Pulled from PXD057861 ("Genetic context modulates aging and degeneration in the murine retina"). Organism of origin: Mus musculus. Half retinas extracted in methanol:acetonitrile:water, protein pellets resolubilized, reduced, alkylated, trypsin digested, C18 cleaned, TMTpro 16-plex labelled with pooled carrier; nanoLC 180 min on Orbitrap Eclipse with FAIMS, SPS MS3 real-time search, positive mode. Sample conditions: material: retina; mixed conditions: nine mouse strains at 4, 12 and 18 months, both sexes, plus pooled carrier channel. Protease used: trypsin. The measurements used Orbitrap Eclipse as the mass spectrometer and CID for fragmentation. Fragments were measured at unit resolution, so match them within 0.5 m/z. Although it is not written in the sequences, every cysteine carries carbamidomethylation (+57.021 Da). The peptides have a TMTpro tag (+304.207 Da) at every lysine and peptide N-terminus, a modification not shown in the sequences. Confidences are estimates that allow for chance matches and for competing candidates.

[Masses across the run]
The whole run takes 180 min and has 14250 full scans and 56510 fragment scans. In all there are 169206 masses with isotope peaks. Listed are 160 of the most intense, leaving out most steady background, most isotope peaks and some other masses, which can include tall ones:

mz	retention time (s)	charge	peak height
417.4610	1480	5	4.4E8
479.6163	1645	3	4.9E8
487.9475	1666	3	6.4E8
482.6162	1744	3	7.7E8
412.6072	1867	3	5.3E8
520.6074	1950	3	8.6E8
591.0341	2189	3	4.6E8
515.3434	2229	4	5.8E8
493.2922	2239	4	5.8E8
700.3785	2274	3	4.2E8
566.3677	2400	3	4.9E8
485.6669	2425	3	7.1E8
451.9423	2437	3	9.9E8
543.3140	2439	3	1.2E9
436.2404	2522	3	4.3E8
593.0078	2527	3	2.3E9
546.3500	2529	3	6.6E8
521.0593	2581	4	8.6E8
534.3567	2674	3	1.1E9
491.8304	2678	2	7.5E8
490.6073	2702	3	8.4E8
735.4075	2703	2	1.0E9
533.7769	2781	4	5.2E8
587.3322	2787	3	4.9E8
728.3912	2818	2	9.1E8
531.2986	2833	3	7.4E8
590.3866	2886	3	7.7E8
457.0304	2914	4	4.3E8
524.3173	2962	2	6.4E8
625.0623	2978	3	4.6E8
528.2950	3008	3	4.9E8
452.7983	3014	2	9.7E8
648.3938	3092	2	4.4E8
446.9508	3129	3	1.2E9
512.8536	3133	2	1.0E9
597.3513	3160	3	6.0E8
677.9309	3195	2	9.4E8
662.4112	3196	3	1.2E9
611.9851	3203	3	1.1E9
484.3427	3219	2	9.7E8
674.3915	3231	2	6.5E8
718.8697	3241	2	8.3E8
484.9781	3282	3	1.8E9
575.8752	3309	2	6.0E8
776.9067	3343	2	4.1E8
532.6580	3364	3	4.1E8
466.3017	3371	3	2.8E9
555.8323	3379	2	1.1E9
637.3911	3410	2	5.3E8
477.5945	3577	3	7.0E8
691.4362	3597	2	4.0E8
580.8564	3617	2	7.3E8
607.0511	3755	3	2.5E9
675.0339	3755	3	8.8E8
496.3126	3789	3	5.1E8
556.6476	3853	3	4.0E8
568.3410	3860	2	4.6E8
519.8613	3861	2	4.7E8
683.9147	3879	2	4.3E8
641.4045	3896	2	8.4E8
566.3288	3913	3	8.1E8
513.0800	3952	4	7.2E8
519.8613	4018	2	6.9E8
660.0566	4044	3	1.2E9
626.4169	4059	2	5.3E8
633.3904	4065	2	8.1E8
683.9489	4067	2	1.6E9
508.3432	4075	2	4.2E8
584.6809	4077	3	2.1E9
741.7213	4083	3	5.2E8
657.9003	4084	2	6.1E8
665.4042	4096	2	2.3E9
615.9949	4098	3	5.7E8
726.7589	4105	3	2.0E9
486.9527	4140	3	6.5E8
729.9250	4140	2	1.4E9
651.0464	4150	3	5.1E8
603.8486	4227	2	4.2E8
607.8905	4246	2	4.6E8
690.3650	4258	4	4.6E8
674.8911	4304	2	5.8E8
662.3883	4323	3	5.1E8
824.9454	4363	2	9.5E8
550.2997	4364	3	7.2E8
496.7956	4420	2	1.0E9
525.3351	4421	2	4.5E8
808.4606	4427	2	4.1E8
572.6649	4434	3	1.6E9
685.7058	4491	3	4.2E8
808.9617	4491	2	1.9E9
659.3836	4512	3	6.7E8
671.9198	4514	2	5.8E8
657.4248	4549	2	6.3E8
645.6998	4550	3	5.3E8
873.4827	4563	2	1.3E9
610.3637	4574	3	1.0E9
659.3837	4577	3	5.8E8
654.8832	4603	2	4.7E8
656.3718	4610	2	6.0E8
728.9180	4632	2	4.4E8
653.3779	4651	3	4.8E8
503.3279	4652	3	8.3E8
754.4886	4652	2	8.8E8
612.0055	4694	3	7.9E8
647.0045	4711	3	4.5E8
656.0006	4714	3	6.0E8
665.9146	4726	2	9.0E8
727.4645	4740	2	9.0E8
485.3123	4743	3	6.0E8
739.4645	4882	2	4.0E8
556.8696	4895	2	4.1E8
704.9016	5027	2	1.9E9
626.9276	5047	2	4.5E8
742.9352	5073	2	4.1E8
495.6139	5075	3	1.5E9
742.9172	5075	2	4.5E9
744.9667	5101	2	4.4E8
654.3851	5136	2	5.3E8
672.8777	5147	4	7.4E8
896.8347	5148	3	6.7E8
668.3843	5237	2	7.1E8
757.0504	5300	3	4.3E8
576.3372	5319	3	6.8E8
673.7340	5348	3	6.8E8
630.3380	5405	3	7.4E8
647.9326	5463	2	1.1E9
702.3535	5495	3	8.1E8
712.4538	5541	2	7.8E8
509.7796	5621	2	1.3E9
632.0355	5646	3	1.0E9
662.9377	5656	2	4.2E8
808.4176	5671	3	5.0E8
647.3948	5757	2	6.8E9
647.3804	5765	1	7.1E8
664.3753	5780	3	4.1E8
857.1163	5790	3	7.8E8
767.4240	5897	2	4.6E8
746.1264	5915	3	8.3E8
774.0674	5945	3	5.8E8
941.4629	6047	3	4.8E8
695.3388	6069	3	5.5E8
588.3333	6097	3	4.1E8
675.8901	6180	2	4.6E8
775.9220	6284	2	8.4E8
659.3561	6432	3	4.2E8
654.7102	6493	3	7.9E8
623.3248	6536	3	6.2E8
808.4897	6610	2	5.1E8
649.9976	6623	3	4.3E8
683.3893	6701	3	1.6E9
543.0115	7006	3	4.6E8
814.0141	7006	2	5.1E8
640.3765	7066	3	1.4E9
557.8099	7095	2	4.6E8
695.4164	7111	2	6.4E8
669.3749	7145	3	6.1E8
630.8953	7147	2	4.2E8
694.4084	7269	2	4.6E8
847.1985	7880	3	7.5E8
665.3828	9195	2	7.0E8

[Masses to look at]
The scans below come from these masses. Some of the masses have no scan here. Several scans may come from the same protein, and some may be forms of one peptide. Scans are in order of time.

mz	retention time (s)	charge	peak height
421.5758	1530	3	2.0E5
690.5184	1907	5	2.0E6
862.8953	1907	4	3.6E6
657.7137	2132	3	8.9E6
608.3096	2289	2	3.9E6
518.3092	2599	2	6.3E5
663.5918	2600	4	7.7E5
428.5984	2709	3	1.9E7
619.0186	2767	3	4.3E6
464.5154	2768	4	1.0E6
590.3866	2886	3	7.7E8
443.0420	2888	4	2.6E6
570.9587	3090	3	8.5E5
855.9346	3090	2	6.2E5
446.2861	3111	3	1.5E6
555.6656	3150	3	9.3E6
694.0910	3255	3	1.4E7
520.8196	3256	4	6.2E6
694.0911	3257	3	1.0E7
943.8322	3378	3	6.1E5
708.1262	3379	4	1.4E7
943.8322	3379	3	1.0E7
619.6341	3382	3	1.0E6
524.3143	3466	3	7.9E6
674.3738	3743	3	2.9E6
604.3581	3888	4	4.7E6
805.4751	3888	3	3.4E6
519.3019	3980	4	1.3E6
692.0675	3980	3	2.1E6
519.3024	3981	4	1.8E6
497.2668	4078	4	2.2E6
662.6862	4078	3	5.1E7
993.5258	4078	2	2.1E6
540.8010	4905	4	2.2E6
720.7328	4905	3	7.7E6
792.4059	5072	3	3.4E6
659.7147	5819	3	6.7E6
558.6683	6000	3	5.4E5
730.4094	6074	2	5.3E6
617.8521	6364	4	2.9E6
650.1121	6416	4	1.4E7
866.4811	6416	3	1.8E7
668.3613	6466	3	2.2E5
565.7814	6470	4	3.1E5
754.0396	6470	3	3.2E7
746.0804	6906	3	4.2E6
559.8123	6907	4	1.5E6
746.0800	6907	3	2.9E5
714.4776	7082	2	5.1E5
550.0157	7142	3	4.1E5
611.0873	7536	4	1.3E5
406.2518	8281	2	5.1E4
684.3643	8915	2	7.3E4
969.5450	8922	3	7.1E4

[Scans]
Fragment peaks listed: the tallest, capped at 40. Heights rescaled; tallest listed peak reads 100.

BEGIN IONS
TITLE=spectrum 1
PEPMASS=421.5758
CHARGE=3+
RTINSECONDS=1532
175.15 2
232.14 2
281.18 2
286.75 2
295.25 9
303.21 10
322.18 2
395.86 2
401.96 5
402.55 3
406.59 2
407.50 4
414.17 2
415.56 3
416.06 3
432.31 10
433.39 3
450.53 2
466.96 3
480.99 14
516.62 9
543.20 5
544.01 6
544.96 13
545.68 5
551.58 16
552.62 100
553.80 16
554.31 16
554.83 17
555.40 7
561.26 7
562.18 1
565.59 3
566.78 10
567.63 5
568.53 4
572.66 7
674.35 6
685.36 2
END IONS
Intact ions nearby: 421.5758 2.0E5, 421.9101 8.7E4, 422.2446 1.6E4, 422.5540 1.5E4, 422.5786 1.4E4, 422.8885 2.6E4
Peak labels: b(5)^2 (480.99), b(7)^2 (544.96), y(3) (303.21), y(4) (432.31), b(2)^2 (295.25), b(6)^2 (516.62), y(5) (561.26), y(6) (674.35), y(1) (175.15), y(2) (232.14), y(5)+i (562.18)
Possible peptides:
#1 QRLEEAGR | 98%

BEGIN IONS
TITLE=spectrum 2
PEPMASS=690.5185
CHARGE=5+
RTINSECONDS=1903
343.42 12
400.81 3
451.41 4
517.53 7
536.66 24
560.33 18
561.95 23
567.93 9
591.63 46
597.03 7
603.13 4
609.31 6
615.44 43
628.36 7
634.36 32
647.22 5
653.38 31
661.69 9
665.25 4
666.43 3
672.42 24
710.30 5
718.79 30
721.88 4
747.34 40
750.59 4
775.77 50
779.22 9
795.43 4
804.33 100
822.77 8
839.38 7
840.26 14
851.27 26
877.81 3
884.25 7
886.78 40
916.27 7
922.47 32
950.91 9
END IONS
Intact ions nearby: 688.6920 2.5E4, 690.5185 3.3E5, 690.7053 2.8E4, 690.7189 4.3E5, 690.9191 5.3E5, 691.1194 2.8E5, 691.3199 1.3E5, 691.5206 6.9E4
Peak labels: b(18)^2 (886.78), y(10)^2 (718.79), b(17)^2 (851.27), y(3)^2 (343.42), y(8)^2 (661.69), b(20)^2 (950.91), b(15)^2 (779.22), y(14)^2 (839.38), b(14)^2 (750.59), y(1) (451.41), b(13)^2 (721.88), y(4)^2 (400.81)
Possible peptides:
#1 TENAGDQHGGGGGGGSGAAGGGGGENYDDPHK | 99%

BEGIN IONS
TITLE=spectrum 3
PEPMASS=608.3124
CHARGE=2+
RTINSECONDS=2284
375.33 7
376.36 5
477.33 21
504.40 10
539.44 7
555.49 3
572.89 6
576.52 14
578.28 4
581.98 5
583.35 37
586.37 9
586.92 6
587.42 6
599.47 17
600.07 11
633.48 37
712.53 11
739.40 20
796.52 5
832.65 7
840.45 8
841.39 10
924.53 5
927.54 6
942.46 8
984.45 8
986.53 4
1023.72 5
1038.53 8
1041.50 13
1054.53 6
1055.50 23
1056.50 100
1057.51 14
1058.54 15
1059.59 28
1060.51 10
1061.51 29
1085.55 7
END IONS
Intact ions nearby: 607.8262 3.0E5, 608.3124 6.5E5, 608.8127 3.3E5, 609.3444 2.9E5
Peak labels: y(5) (633.48), b(2) (583.35), precursor-H2O^2 (599.47), b(6) (1041.50), b(3) (712.53), y(4) (504.40), b(4) (841.39), b(5) (942.46), y(3) (375.33), b(6)-H2O (1023.72), b(5)-H2O (924.53), a(2) (555.49)
Possible peptides:
#1 YDEETVR | 90%

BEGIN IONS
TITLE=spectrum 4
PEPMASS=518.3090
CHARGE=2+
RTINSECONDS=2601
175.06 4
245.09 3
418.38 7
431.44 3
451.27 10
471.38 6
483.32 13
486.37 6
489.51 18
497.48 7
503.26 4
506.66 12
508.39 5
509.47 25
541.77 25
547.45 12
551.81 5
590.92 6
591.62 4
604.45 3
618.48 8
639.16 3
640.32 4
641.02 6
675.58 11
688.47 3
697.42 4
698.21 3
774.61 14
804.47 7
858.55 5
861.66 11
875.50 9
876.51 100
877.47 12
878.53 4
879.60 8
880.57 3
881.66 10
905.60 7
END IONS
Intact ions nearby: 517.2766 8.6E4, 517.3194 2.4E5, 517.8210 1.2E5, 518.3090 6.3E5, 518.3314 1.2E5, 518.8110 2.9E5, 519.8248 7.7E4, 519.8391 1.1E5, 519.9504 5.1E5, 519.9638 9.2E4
Peak labels: precursor-H2O^2 (509.47), y(5) (489.51), b(2) (547.45), b(6) (861.66), b(5) (804.47), y(5)-H2O (471.38)
Possible peptides:
#1 LEAVSGR | 70%

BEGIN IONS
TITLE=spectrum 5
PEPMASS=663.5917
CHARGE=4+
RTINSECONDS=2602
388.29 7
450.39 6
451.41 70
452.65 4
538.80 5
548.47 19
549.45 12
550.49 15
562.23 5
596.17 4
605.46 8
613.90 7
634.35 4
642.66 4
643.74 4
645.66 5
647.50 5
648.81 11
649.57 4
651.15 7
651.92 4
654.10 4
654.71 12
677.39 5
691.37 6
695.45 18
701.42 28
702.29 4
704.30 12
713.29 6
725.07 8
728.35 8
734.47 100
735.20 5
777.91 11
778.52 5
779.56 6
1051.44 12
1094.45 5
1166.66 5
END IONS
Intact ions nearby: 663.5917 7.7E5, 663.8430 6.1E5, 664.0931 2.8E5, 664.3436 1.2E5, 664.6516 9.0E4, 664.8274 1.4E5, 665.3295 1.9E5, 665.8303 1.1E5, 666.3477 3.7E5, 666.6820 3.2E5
Peak labels: y(1) (451.41), y(2) (550.49), b(10)-H2O^2 (704.30), b(13)^2 (1051.44), b(9)^2 (648.81), b(11)^2 (777.91), b(8)^2 (605.46), y(8)^2 (779.56), b(7) (1094.45), b(7)-H2O^2 (538.80), y(3)-H2O (647.50), b(3) (634.35)
Possible peptides:
#1 NSQEDSEDSEEKDVK | 99%

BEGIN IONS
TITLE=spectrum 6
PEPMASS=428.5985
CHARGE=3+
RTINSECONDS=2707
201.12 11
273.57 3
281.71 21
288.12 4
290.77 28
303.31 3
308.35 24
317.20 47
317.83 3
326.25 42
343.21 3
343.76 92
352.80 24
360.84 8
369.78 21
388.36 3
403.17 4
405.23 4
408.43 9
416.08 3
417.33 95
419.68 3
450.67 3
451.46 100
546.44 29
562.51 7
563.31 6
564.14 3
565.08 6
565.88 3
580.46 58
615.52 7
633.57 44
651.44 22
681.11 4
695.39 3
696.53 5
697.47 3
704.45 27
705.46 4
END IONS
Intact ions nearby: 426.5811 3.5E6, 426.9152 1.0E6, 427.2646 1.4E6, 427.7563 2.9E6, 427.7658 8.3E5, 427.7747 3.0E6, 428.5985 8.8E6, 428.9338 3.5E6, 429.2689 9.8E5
Peak labels: y(1) (451.46), b(6)^2 (417.33), b(4)^2 (317.20), b(4) (633.57), y(3)^2 (326.25), b(3) (546.44), b(4)-H2O^2 (308.35), y(3) (651.44), y(4)^2 (369.78), b(6)-H2O^2 (408.43)
Possible peptides:
#1 GSPSSIK | 35%
#2 GSPSSLK | 35%

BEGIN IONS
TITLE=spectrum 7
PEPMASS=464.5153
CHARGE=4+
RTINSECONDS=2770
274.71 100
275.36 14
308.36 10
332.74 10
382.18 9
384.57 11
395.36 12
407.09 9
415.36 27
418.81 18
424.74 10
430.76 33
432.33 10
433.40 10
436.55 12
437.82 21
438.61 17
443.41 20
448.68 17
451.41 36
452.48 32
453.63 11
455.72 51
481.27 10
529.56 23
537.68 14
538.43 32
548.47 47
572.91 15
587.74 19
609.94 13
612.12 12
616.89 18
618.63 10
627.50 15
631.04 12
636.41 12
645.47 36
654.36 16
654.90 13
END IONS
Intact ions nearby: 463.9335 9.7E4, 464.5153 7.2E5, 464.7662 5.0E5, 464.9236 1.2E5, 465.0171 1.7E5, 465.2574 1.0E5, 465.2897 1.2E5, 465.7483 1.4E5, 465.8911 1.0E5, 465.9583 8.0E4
Peak labels: y(2)^2 (274.71), y(2) (548.47), b(12)-H2O^2 (645.47), y(1) (451.41), b(12)^2 (654.36), y(10)^2 (612.12), a(2) or y(1)-H2O (433.40), y(7)^2 (481.27)
Possible peptides:
#1 GVTASSSSPASAPK | 90%

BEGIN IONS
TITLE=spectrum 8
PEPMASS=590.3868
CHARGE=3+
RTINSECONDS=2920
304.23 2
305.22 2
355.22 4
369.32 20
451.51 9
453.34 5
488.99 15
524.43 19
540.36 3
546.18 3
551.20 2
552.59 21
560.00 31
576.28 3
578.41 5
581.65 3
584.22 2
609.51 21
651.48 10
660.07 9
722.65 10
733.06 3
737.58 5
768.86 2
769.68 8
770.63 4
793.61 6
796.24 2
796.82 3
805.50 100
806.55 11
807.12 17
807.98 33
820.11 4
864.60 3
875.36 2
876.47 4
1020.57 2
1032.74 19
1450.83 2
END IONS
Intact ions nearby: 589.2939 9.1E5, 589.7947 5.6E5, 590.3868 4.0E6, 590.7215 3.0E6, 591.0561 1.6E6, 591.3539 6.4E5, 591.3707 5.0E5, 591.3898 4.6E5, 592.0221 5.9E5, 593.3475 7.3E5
Peak labels: b(6)^2 (560.00), y(2) (552.59), b(7)^2 (609.51), b(1)^2 (369.32), b(5)^2 (524.43), y(8) (1032.74), b(4)^2 (488.99), y(3) (651.48), y(4) (722.65), b(8)^2 (660.07), y(1) (451.51), y(5) (793.61), b(1) (737.58), b(3)^2 (453.34), y(6) (864.60)
Possible peptides:
#1 KPAAAAVTK | 99%

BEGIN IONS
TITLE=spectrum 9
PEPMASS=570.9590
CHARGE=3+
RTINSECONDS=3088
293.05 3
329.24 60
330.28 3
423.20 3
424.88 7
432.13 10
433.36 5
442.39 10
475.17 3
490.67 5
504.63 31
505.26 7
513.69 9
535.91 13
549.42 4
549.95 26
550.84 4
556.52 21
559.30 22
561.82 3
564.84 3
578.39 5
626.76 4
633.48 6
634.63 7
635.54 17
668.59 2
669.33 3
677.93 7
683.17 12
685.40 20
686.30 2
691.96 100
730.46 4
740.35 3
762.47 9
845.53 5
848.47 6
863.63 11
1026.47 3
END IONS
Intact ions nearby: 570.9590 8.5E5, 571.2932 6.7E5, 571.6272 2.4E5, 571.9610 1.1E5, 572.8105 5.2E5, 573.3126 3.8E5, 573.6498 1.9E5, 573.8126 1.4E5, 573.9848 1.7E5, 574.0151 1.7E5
Peak labels: b(9)^2 (691.96), y(3) (329.24), b(6)-H2O^2 or b(2) (504.63), y(5) (556.52), y(6) (685.40), b(8)^2 (635.54), b(9)-H2O^2 (683.17), b(5) (863.63), y(4) (442.39), b(6)^2 (513.69), b(4) (762.47), y(7)^2 (424.88), b(3) (633.48), y(7) (848.47), b(5)-H2O (845.53), b(7)^2 (578.39), b(6) (1026.47), y(6)+i (686.30)
Possible peptides:
#1 QAEETYENIPGR | 99%

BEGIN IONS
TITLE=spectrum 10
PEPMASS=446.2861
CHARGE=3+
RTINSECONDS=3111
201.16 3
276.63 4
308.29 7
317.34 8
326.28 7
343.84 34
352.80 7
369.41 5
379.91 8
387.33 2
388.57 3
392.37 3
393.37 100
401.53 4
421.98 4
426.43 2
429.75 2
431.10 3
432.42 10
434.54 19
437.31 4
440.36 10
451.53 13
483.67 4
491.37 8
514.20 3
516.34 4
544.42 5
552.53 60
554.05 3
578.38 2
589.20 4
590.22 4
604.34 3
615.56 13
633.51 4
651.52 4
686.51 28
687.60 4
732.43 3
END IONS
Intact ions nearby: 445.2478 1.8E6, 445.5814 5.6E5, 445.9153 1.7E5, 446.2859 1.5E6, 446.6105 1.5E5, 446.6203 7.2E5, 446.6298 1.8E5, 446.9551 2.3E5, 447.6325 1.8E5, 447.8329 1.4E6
Against scan 8, this peptide measures about 432.30 Da lighter. Recurring here: scan 8's y(1), y(2) and y(3). Moved by the same mass, divided by the ion's charge: that scan's b(5)^2 to 308.29 (b(4)^2 here), b(6)^2 to 343.84 (b(5)^2 here), b(7)^2 to 393.37 (b(6)^2 here).
Peak labels: b(6)^2 (393.37), y(2) (552.53), b(5)^2 (343.84), b(5) (686.51), y(1) (451.53), b(4) (615.56), precursor-H2O^3 (440.36), b(4)^2 (308.29), b(3) (544.42), y(3) (651.52), y(3)-H2O (633.51), b(5)+i (687.60)
Possible peptides:
#1 PAAAAVTK | 99%

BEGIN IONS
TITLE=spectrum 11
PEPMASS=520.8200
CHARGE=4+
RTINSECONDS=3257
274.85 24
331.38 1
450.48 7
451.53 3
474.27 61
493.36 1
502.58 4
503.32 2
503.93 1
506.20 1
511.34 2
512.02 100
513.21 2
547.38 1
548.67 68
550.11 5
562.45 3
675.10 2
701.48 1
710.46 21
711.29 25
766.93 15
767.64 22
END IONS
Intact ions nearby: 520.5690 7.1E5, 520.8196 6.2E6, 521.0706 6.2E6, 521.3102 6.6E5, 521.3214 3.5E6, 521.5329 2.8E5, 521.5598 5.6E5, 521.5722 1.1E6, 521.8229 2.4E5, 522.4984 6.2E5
Peak labels: y(2) (548.67), y(2)^2 (274.85), b(8)^2 (710.46), b(9)^2 (766.93), b(5)^2 (562.45)
Possible peptides:
#1 KAEADPQAIPK | 99%

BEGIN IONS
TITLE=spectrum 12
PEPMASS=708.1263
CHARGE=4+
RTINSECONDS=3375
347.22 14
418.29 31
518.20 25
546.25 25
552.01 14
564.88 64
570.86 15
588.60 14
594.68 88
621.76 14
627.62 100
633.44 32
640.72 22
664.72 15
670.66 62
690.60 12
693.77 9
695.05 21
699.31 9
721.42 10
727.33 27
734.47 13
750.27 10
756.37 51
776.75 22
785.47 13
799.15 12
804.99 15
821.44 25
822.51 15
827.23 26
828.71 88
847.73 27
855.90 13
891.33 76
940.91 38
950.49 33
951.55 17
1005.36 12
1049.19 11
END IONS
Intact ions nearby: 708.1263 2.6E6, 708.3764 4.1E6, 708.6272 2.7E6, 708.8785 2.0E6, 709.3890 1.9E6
Peak labels: b(13)^2 (891.33), b(14)^2 (940.91), y(9) (950.49), y(6) (633.44), y(4) (418.29), b(11)^2 (827.23), y(8) (821.44), y(5) (546.25), b(7)^2 (640.72), b(10)^2 (776.75), y(9)+i (951.55), y(8)+i (822.51), y(11)-H2O^2 (552.01), y(3) (347.22), b(12)^2 (855.90), y(7) (734.47), b(15)^2 (1005.36)
Possible peptides:
#1 KAEGATLSNATGAVESTSQAGDR | 99%

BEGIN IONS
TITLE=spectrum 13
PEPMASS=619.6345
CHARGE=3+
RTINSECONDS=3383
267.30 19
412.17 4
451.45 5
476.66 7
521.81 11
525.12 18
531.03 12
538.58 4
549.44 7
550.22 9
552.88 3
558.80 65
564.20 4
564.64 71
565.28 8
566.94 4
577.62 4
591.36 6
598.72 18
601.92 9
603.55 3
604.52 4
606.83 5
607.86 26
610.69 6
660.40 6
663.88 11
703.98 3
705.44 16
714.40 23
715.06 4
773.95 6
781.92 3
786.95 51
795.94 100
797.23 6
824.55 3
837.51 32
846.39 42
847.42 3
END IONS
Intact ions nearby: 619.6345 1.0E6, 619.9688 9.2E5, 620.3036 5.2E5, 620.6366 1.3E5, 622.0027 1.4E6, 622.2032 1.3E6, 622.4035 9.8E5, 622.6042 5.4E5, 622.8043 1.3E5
Peak labels: b(10)^2 (795.94), b(11)^3 (564.64), b(10)-H2O^2 (786.95), b(11)^2 (846.39), b(11)-H2O^2 (837.51), b(9)^2 (714.40), b(6)^2 or b(10)-H2O^3 (525.12), b(9)-H2O^2 (705.44), b(8)^2 (663.88), y(8)-H2O^2 (521.81), b(3) (660.40), b(4) (797.23), b(7)^2 (606.83), y(3)-H2O (412.17)
Possible peptides:
#1 NLQHHDYNTYTF | 99%

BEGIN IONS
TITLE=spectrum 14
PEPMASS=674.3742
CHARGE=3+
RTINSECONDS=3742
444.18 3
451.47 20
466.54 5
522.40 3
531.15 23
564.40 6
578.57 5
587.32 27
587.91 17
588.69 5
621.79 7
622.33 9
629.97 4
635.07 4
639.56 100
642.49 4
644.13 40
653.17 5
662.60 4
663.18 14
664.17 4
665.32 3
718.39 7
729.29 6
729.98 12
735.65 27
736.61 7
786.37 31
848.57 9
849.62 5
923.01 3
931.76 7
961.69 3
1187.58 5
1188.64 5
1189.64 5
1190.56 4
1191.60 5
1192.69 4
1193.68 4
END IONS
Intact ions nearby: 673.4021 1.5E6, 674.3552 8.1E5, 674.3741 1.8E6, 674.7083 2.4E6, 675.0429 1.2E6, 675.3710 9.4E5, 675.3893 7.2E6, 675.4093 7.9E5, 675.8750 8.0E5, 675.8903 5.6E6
Peak labels: b(8)^2 (644.13), b(11)^2 (786.37), b(7)^2 (587.32), y(4) (735.65), b(6)^2 (531.15), y(1) (451.47), y(5) (848.57), b(5) (931.76), y(4)+i (736.61), y(2) (564.40), b(5)^2 (466.54), y(5)+i (849.62), y(6) (961.69)
Possible peptides:
#1 CNNHTELLGNLK | 99%

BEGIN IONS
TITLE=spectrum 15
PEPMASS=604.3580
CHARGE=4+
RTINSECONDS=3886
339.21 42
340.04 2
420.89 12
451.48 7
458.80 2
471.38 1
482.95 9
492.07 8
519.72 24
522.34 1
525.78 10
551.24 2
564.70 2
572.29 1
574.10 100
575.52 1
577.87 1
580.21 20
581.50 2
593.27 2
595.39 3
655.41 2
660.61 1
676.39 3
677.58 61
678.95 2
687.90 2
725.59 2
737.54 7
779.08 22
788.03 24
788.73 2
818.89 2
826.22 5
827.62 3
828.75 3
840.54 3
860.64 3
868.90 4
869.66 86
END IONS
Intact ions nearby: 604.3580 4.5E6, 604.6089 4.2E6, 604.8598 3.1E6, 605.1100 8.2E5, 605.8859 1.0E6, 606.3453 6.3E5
Peak labels: b(10)^2 (869.66), y(3) or y(9)^2 (677.58), y(3)^2 (339.21), b(9)^2 (788.03), b(9)-H2O^2 (779.08), b(5)^2 or y(2) (580.21), y(4)^2 (420.89), b(3)^2 (482.95), b(8)^2 (737.54), y(1) (451.48), y(4) (840.54), b(10)-H2O^2 (860.64), b(7)-H2O^2 (678.95)
Possible peptides:
#1 VQKPPTDVTYPEK | 99%

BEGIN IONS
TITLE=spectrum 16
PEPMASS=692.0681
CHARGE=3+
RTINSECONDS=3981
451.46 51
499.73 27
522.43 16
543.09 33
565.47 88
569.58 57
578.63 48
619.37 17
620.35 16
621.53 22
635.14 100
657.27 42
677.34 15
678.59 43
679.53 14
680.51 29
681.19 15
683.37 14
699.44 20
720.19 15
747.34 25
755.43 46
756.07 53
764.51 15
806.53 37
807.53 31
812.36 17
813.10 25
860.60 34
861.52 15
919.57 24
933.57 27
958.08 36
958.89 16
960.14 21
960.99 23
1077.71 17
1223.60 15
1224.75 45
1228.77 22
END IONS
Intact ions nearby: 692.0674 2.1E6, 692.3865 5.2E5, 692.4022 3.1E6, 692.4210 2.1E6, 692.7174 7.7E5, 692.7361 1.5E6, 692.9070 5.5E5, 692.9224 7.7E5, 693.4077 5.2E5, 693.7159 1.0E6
Peak labels: b(9)^2 (635.14), y(2) (565.47), b(8)-H2O^2 (569.58), y(1) (451.46), b(8)^2 (578.63), b(11)^2 (755.43), y(3) (678.59), y(4) (806.53), b(5) (860.60), b(7)^2 (543.09), b(6)^2 (499.73), b(4) or b(11)-NH3^2 (747.34), y(5) (919.57), y(7) (1077.71), b(12)^2 (812.36), b(3) (619.37), b(5)+i (861.52), y(3)+i (679.53)
Possible peptides:
#1 AQDQLHSALQLNK | 99%

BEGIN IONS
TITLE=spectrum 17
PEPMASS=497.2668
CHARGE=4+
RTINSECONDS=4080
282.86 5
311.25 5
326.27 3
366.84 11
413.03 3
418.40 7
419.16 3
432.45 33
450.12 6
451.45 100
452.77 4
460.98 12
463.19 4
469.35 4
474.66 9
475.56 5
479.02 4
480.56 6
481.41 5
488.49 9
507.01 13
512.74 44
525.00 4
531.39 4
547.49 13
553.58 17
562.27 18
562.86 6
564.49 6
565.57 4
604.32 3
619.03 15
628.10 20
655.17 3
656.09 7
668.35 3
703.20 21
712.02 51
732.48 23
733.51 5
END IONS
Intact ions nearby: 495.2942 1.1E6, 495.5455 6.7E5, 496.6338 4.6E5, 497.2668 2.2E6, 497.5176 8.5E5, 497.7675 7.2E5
Peak labels: y(1) (451.45), b(11)^2 (712.02), b(5)^2 (432.45), b(4) (732.48), b(11)-H2O^2 (703.20), y(9)^2 (628.10), y(8)^2 (562.27), y(8)-H2O^2 (553.58), y(9)-H2O^2 (619.03), b(2) or y(2)-NH3 (547.49), b(6)^2 (460.98), b(4)^2 (366.84), b(1) (418.40), y(2) (564.49), b(4)+i (733.51), y(6)^2 (469.35), y(3)^2 (326.27)
Possible peptides:
#1 LEGQMGEDGNSIK | 99%

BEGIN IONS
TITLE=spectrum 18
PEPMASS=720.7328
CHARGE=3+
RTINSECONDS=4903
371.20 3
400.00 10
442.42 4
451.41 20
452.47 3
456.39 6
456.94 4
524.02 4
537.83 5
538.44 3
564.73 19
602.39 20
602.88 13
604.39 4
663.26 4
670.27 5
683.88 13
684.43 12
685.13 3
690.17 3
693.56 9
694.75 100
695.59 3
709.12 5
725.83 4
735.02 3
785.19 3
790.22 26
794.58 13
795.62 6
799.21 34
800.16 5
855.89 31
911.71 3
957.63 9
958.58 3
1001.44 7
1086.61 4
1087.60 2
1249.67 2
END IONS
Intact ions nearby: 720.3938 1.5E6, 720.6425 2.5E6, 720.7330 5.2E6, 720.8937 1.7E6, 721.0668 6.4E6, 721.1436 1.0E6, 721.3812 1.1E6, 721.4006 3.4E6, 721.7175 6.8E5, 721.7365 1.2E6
Peak labels: b(11)^2 (799.21), b(12)^2 (855.89), b(11)-H2O^2 (790.22), y(1) (451.41), b(8)^2 (602.39), b(9)^2 (683.88), y(4) (794.58), b(5)^2 (400.00), y(3) (693.56), y(5) (957.63), b(6)^2 (456.39), y(4)+i (795.62), b(7)^2 (537.83), y(6) (1086.61), b(3) (604.39), y(5)+i (958.58), y(1)+i (452.47), b(4)^2 (371.20), b(6) (911.71), y(7) (1249.67), y(6)+i (1087.60)
Possible peptides:
#1 LGEHGLYEYTELK | 99%

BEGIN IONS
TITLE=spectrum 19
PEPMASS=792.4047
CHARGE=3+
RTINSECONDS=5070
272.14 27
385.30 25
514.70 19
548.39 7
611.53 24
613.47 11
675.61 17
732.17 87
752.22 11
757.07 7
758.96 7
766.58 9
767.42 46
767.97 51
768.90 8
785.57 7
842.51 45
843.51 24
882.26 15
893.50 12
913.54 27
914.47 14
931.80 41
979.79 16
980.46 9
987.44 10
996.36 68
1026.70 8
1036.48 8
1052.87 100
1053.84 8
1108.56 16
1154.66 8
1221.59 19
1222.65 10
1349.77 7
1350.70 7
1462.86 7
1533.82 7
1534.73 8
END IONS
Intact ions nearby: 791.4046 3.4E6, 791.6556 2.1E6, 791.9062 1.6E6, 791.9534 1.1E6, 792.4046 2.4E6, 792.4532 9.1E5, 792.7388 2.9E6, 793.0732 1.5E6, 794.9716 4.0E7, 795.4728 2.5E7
Peak labels: b(17)^2 (1052.87), b(10)^2 (732.17), b(16)^2 (996.36), b(11)^2 (767.42), y(8) (842.51), b(15)^2 (931.80), y(2) (272.14), y(9) (913.54), y(3) (385.30), b(8)^2 (611.53), y(8)+i (843.51), b(8) (1221.59), b(9)^2 (675.61), b(7) (1108.56), b(14)^2 (882.26), b(5) (893.50), y(5) (613.47), b(8)+i (1222.65), b(6) (980.46), b(11)+i (1534.73), y(10) (1026.70), y(11) (1154.66), b(2) (548.39), b(11) (1533.82), y(7) (785.57), b(9) (1349.77), b(10) (1462.86), b(9)+i (1350.70)
Possible peptides:
#1 NETDESQIQLAGGDVELPR | 99%

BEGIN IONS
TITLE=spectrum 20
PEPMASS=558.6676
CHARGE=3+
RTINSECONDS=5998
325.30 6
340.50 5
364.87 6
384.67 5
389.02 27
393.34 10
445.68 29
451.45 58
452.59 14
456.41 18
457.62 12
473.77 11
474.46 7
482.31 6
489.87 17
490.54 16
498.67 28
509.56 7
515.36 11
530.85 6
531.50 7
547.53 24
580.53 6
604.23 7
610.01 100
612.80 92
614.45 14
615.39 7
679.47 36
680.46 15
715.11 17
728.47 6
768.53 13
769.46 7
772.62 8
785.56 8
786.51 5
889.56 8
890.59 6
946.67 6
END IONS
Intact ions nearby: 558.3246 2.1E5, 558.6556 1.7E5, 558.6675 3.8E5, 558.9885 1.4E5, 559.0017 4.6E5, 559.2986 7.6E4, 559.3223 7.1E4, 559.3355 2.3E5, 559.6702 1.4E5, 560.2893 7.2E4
Peak labels: b(8)^2 (612.80), y(1) (451.45), b(3) (679.47), b(5)^2 (445.68), y(6)^2 (498.67), b(4)^2 (389.02), b(3)+i (680.46), y(1)+i (452.59), y(2) (614.45), y(4)-NH3 (768.53), b(6)^2 (473.77), y(4)^2 (393.34), b(5) (889.56), y(4) (785.56), y(4)-NH3+i (769.46), y(2)+i (615.39), y(3)^2 (364.87), b(7)^2 (530.85), y(3) (728.47), b(6) (946.67), b(5)+i (890.59)
Possible peptides:
#1 FNLPLGNYK | 99%

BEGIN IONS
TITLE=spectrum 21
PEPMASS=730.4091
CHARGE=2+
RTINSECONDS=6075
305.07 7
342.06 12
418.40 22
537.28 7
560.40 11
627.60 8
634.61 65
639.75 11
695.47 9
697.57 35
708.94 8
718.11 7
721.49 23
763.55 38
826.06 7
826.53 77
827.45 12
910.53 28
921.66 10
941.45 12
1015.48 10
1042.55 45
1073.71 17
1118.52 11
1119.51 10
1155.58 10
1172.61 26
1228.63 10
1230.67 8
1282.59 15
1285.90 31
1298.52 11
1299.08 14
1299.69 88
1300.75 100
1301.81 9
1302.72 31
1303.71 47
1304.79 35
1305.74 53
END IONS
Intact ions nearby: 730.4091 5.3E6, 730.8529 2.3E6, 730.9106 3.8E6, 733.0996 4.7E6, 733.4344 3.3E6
Peak labels: y(6) (826.53), b(3) (634.61), y(8) (1042.55), b(4) (763.55), y(5) (697.57), b(8) (1285.90), b(5) (910.53), b(7) (1172.61), precursor-H2O^2 (721.49), b(1) (418.40), b(6) (1073.71), y(7) (941.45), y(6)+i (827.45)
Possible peptides:
#1 LTDEFYVLR | 99%

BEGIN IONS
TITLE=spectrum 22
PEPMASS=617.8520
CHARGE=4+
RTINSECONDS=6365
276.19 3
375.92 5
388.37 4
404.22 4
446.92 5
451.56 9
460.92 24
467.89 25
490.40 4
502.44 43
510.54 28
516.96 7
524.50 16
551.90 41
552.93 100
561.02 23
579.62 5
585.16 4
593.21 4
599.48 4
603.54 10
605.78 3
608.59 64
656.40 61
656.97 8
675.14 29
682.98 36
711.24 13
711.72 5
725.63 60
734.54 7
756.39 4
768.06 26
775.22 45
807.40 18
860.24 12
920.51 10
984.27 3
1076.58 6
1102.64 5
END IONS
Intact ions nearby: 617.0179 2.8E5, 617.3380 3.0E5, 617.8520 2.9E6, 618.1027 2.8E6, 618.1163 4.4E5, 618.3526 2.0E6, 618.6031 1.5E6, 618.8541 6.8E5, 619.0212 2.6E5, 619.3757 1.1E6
Peak labels: y(7)^2 (552.93), b(9)-H2O^2 (608.59), y(10)^2 (725.63), y(11)^2 (775.22), y(4) (502.44), b(8)-H2O^2 (551.90), b(10)^2 (682.98), y(9)^2 (675.14), b(7)^2 (510.54), b(12)^2 (768.06), y(5)^2 (467.89), b(6)^2 (460.92), b(8)^2 (561.02), b(5) (807.40), y(6)^2 (524.50), b(11)^2 (711.24), y(13)^2 (860.24), b(3)-H2O (603.54), b(6) (920.51), b(8)-H2O (1102.64), a(3) (593.21), b(2) (490.40), b(13)^2 (984.27), y(2) (276.19)
Possible peptides:
#1 ANMEGIVTIMGLKPETR | 99%

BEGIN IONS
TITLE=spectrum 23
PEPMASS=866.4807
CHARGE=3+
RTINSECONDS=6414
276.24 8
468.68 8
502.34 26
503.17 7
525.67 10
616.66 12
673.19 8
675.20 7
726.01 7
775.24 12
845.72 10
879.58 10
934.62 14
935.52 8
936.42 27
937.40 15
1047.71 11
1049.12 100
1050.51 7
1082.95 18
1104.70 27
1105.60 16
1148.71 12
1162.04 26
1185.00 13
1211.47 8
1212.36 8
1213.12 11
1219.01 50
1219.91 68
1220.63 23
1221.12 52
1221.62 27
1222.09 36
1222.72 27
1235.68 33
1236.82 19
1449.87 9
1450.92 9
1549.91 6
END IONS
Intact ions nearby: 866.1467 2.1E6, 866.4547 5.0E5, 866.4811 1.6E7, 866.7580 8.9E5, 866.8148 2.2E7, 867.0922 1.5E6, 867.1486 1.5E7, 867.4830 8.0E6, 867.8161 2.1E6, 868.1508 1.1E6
Against scan 22, this peptide measures about 129.04 Da heavier. Shared peaks include that scan's y(2), y(4), y(9)^2 and y(11)^2. Shifted by that mass: that scan's b(5) to 936.42 (b(6) here).
Peak labels: y(8) (1235.68), y(7) (1104.70), b(6) (936.42), b(16)^2 (1162.04), y(4) (502.34), y(8)+i (1236.82), y(17)^2 (1082.95), y(7)+i (1105.60), b(6)+i (937.40), y(5) (934.62), b(8) (1148.71), b(9)-H2O^2 or y(14)^3 (616.66), y(11)^2 (775.24), y(6) (1047.71), b(5) (879.58), y(10) (1449.87), y(10)+i (1450.92), y(5)+i (935.52), b(10)-H2O^2 (673.19), y(2) (276.24), b(17)^2 (1212.36), y(4)+i (503.17), y(9)^2 (675.20)
Possible peptides:
#1 EANMEGIVTIMGLKPETR | 99%

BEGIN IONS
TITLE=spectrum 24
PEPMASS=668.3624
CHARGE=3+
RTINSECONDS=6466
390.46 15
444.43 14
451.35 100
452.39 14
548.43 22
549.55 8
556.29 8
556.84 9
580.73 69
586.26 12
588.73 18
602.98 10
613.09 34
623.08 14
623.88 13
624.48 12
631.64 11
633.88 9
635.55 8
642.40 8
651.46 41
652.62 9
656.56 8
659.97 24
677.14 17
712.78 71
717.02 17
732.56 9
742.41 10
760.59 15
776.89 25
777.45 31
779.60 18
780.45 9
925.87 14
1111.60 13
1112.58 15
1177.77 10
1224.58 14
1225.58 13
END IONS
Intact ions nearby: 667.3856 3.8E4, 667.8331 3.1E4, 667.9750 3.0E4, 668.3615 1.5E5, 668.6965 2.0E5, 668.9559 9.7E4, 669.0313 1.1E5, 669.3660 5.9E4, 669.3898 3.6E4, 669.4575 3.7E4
Peak labels: y(1) (451.35), y(9)^2 or b(9)^2 (712.78), y(2) or b(2) (580.73), y(7)^2 (613.09), b(10)^2 or y(10)^2 (776.89), b(4) (779.60), y(7) (1224.58), y(6) (1111.60), y(7)+i (1225.58), b(4)+i (780.45), y(6)^2 (556.29)
Possible peptides:
#1 FQQAIDTWEEK | 90%

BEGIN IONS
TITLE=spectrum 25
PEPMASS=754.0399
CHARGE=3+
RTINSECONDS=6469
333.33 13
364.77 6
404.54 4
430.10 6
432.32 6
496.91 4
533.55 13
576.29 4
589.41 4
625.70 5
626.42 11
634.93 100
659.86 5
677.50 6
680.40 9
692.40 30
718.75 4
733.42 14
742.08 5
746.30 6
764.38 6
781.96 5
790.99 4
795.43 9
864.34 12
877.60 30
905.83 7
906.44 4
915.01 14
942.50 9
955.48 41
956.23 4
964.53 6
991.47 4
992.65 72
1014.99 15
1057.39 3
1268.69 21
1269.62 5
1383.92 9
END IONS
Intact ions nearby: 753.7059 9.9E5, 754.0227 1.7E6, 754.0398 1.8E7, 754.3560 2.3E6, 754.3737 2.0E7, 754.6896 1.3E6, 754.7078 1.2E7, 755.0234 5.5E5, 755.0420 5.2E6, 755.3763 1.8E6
Peak labels: y(11)^2 (634.93), b(7) (992.65), b(15)-H2O^2 (955.48), y(12)^2 (692.40), b(6) (877.60), y(11) (1268.69), b(16)^2 (1014.99), b(11)^2 (733.42), b(14)^2 (915.01), y(3) (333.33), y(5) (533.55), b(13)^2 (864.34), y(7) (795.43), y(6) (680.40), y(12) (1383.92), y(8) (942.50), y(4) (432.32), b(5) (764.38), b(4) (677.50), y(11)+i (1269.62), b(10)^2 (659.86), b(12)-H2O^2 (781.96), b(1) (404.54), b(12)^2 (790.99), b(3) (576.29)
Possible peptides:
#1 VGDTSLDPNDFDFTVTGR | 99%

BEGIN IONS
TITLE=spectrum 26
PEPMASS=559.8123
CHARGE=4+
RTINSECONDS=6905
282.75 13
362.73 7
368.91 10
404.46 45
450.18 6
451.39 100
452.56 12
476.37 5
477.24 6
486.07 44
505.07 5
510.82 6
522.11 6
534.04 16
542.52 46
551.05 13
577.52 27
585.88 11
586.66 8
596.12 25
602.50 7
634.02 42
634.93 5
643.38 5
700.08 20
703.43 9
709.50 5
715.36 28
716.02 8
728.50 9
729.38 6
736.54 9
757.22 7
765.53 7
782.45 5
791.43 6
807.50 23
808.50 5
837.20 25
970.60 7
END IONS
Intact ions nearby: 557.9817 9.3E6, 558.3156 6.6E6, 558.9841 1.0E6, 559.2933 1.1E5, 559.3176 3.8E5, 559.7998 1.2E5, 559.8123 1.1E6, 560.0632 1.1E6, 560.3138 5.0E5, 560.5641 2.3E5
Peak labels: y(1) (451.39), b(7)^2 (542.52), b(1) or b(5)^2 (404.46), b(6)^2 (486.07), y(9)^2 (634.02), y(10)^2 (715.36), y(8)^2 (577.52), b(13)^2 (837.20), b(5) (807.50), b(10)^2 (700.08), y(7)^2 (534.04), y(2)^2 (282.75), y(1)+i (452.56), b(8)^2 (585.88), b(4)^2 (368.91), b(11)^2 (728.50), b(4) (736.54), y(3)^2 (362.73), b(6) (970.60), b(5)+i (808.50), b(9)^2 (643.38), y(6)^2 (476.37)
Possible peptides:
#1 VFANAYLSDLGGCIK | 99%

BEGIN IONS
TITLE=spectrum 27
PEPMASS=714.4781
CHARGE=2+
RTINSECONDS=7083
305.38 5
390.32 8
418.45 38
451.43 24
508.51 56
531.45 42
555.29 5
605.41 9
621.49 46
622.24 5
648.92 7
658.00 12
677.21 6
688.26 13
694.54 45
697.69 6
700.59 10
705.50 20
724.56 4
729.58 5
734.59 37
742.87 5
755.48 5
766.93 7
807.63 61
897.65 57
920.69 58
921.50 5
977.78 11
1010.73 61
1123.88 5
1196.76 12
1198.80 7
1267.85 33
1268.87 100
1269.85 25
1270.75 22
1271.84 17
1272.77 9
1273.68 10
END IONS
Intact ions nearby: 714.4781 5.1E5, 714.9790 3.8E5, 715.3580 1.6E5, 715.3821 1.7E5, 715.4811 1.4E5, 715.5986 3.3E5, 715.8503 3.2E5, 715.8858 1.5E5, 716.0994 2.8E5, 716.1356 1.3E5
Peak labels: b(4) (807.63), y(6) (1010.73), b(5) (920.69), y(5) (897.65), y(2) (508.51), y(3) (621.49), b(3) (694.54), b(2) (531.45), b(1) (418.45), y(4) (734.59), y(1) (451.43), precursor-H2O^2 (705.50), b(6) (977.78), a(1) (390.32), b(5)+i (921.50)
Possible peptides:
#1 LLYILGK | 99%

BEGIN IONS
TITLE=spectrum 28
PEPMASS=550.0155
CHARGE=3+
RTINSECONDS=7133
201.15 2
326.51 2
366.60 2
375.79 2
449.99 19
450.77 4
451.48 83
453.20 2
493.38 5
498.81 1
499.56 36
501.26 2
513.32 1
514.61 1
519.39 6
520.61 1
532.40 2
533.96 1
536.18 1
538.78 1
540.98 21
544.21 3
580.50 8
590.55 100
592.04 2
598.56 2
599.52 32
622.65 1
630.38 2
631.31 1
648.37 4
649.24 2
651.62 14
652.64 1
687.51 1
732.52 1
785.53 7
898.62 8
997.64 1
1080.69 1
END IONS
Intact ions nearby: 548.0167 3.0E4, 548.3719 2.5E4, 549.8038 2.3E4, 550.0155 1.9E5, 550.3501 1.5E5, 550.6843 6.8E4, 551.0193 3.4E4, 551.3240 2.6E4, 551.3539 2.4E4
Peak labels: b(8)-H2O^2 (590.55), y(1) (451.48), b(6)^2 (499.56), b(8)^2 (599.52), b(7)-H2O^2 (540.98), b(5)^2 (449.99), y(3) (651.62), b(5) (898.62), b(4) (785.53), precursor-H2O^3 (544.21), y(4)^2 (375.79), y(3)+i (652.64)
Possible peptides:
#1 GLFYLVTVK | 99%

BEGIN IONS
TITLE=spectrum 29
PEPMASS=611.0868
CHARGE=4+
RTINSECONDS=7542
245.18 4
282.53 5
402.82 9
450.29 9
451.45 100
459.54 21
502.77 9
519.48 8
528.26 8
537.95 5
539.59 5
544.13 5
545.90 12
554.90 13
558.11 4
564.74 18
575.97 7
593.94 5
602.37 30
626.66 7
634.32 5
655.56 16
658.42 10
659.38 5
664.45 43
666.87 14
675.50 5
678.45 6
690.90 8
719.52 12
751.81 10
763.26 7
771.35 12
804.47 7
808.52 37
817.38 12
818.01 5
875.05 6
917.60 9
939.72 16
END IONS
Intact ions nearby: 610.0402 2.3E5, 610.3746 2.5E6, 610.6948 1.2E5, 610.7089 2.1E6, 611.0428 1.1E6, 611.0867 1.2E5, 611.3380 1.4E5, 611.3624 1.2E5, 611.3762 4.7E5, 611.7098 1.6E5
Peak labels: y(1) (451.45), y(4) (808.52), b(8)^2 (602.37), b(5)^2 (459.54), b(14)^2 or y(14)-H2O^2 (939.72), y(9)^2 (655.56), b(9)^2 (666.87), b(12)^2 (817.38), y(10)^2 (719.52), b(4)^2 (402.82), b(5) (917.60), b(4) (804.47), y(11)^2 (763.26)
Possible peptides:
#1 LQEELSQAESTIDELK | 99%

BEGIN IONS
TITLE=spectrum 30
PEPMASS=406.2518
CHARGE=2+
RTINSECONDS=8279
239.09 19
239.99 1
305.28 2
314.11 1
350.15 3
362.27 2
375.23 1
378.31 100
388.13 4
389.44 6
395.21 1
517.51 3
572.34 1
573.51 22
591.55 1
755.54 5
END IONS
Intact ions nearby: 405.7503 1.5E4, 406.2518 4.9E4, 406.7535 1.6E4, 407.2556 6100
Peak labels: no ion series assigned
Possible peptides: no peptide assigned

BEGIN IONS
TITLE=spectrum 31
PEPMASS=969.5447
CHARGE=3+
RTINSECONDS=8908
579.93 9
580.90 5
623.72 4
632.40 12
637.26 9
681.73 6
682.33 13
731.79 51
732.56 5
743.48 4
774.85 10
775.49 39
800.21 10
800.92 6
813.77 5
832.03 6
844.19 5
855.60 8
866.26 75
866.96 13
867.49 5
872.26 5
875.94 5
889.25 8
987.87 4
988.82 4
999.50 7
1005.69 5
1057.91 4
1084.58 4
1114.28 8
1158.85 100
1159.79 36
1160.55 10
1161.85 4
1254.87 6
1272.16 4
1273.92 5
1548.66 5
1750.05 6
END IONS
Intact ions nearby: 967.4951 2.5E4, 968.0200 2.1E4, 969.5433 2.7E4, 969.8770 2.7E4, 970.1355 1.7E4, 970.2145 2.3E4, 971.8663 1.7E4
Peak labels: y(7) (1158.85), b(14)-H2O^2 (866.26), b(11)^2 (731.79), y(7)+i (1159.79), b(10)^2 (682.33), b(9)^2 (632.40), b(12)^2 (774.85), y(2) (637.26), y(7)^2 (579.93), b(6) (889.25), b(12) (1548.66)
Possible peptides:
#1 GEDAVIVCDVVSSLPPTIIWK | 75%

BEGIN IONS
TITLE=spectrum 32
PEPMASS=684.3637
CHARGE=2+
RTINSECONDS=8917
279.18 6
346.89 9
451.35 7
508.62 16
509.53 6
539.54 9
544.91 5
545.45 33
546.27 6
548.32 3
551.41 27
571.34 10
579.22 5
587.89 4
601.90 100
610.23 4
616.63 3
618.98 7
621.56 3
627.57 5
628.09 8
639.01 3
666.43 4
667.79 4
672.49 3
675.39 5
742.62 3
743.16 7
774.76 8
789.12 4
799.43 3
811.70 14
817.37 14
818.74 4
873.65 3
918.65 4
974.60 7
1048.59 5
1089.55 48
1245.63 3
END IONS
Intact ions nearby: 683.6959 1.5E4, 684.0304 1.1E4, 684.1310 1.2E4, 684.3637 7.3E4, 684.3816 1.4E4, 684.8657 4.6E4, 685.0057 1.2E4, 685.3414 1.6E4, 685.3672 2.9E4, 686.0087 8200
Peak labels: b(6) (1089.55), b(2) (551.41), y(6) (817.37), b(5) (974.60), y(2) (279.18), precursor-H2O^2 (675.39), y(6)-H2O (799.43)
Possible peptides:
#1 FVPYYDLF | 98%

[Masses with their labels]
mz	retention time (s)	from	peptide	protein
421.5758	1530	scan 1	QRLEEAGR	Adprh
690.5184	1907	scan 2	TENAGDQHGGGGGGGSGAAGGGGGENYDDPHK	Hnrnpl
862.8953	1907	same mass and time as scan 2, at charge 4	TENAGDQHGGGGGGGSGAAGGGGGENYDDPHK	Hnrnpl
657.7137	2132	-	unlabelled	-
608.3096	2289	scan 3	YDEETVR	Nadk2
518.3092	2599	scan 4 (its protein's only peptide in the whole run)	LEAVSGR (uncertain)	Matn1, if the peptide is right (rests on one peptide)
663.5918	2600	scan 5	NSQEDSEDSEEKDVK	Nucks1
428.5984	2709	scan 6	GSPSSIK (only a guess)	Odad4 (or a close relative), if the peptide is right
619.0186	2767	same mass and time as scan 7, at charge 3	GVTASSSSPASAPK	Ncam1
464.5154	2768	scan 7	GVTASSSSPASAPK	Ncam1
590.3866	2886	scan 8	KPAAAAVTK	H1-2
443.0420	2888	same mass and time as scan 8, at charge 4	KPAAAAVTK	H1-2
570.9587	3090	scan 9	QAEETYENIPGR	Ipo5
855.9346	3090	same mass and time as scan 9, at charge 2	QAEETYENIPGR	Ipo5
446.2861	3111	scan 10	PAAAAVTK	H1-2
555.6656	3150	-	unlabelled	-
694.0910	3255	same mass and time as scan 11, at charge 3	KAEADPQAIPK	Mecp2
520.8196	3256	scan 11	KAEADPQAIPK	Mecp2
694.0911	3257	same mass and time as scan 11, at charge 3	KAEADPQAIPK	Mecp2
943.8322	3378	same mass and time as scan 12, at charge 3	KAEGATLSNATGAVESTSQAGDR	Pacsin1
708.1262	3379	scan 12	KAEGATLSNATGAVESTSQAGDR	Pacsin1
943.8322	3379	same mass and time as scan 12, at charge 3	KAEGATLSNATGAVESTSQAGDR	Pacsin1
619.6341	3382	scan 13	NLQHHDYNTYTF	Ndufv3
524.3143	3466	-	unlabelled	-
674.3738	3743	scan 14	CNNHTELLGNLK	Bbs2
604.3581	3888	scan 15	VQKPPTDVTYPEK	Ndufv3
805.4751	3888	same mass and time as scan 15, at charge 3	VQKPPTDVTYPEK	Ndufv3
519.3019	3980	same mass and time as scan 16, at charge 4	AQDQLHSALQLNK	Bbs4
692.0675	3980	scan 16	AQDQLHSALQLNK	Bbs4
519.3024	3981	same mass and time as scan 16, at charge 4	AQDQLHSALQLNK	Bbs4
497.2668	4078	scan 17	LEGQMGEDGNSIK	Ncam1
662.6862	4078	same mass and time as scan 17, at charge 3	LEGQMGEDGNSIK	Ncam1
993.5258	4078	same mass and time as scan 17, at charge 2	LEGQMGEDGNSIK	Ncam1
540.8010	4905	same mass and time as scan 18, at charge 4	LGEHGLYEYTELK	Aldh1a1 (or a close relative)
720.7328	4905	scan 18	LGEHGLYEYTELK	Aldh1a1 (or a close relative)
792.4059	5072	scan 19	NETDESQIQLAGGDVELPR	Cplx3
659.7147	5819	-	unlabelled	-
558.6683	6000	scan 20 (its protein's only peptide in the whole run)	FNLPLGNYK	Fgf1 (rests on one peptide)
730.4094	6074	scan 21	LTDEFYVLR	Nxnl1
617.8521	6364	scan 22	ANMEGIVTIMGLKPETR	Ncam1
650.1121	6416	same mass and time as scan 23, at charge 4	EANMEGIVTIMGLKPETR	Ncam1
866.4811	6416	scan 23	EANMEGIVTIMGLKPETR	Ncam1
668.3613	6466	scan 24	FQQAIDTWEEK	Odad4
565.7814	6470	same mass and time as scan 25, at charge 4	VGDTSLDPNDFDFTVTGR	Mecp2
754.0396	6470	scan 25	VGDTSLDPNDFDFTVTGR	Mecp2
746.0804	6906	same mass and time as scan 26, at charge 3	VFANAYLSDLGGCIK	Aldh1a1
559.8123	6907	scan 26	VFANAYLSDLGGCIK	Aldh1a1
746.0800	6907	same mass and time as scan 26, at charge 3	VFANAYLSDLGGCIK	Aldh1a1
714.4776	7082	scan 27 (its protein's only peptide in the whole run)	LLYILGK	Obp1b (rests on one peptide)
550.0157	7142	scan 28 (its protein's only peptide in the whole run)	GLFYLVTVK	Hemk2 (rests on one peptide)
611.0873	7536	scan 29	LQEELSQAESTIDELK	Dctn1
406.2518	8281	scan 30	unlabelled	-
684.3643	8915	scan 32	FVPYYDLF	Ipo5
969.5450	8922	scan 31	GEDAVIVCDVVSSLPPTIIWK (uncertain)	Ncam1, if the peptide is right

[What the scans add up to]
- Scans 7, 17, 22 and 23: 4 peptides of Neural cell adhesion molecule 1 (Ncam1, P13595). These scans cover residues 555-572, 607-619 and 880-893 of its 1115 residues. Scan 31 may belong here too.
- Scans 8 and 10: 2 peptides of Histone H1.2 (H1-2, P15864). These scans cover residues 160-168 of its 212 residues.
- Scans 9 and 32: 2 peptides of Importin-5 (Ipo5, Q8BKC5). These scans cover residues 28-39 and 527-534 of its 1097 residues.
- Scans 11 and 25: 2 peptides of Methyl-CpG-binding protein 2 (Mecp2, Q9Z2D6). These scans cover residues 145-162 and 256-266 of its 484 residues.
- Scans 13 and 15: 2 peptides of NADH:ubiquinone oxidoreductase core subunit V3 (Ndufv3, Q3U422). These scans cover residues 212-224 and 433-444 of its 468 residues.
- Scans 18 and 26: 2 peptides of Aldehyde dehydrogenase 1A1 (Aldh1a1, P24549). These scans cover residues 114-128 and 478-490 of its 501 residues. 1 of the peptides could also come from a close relative.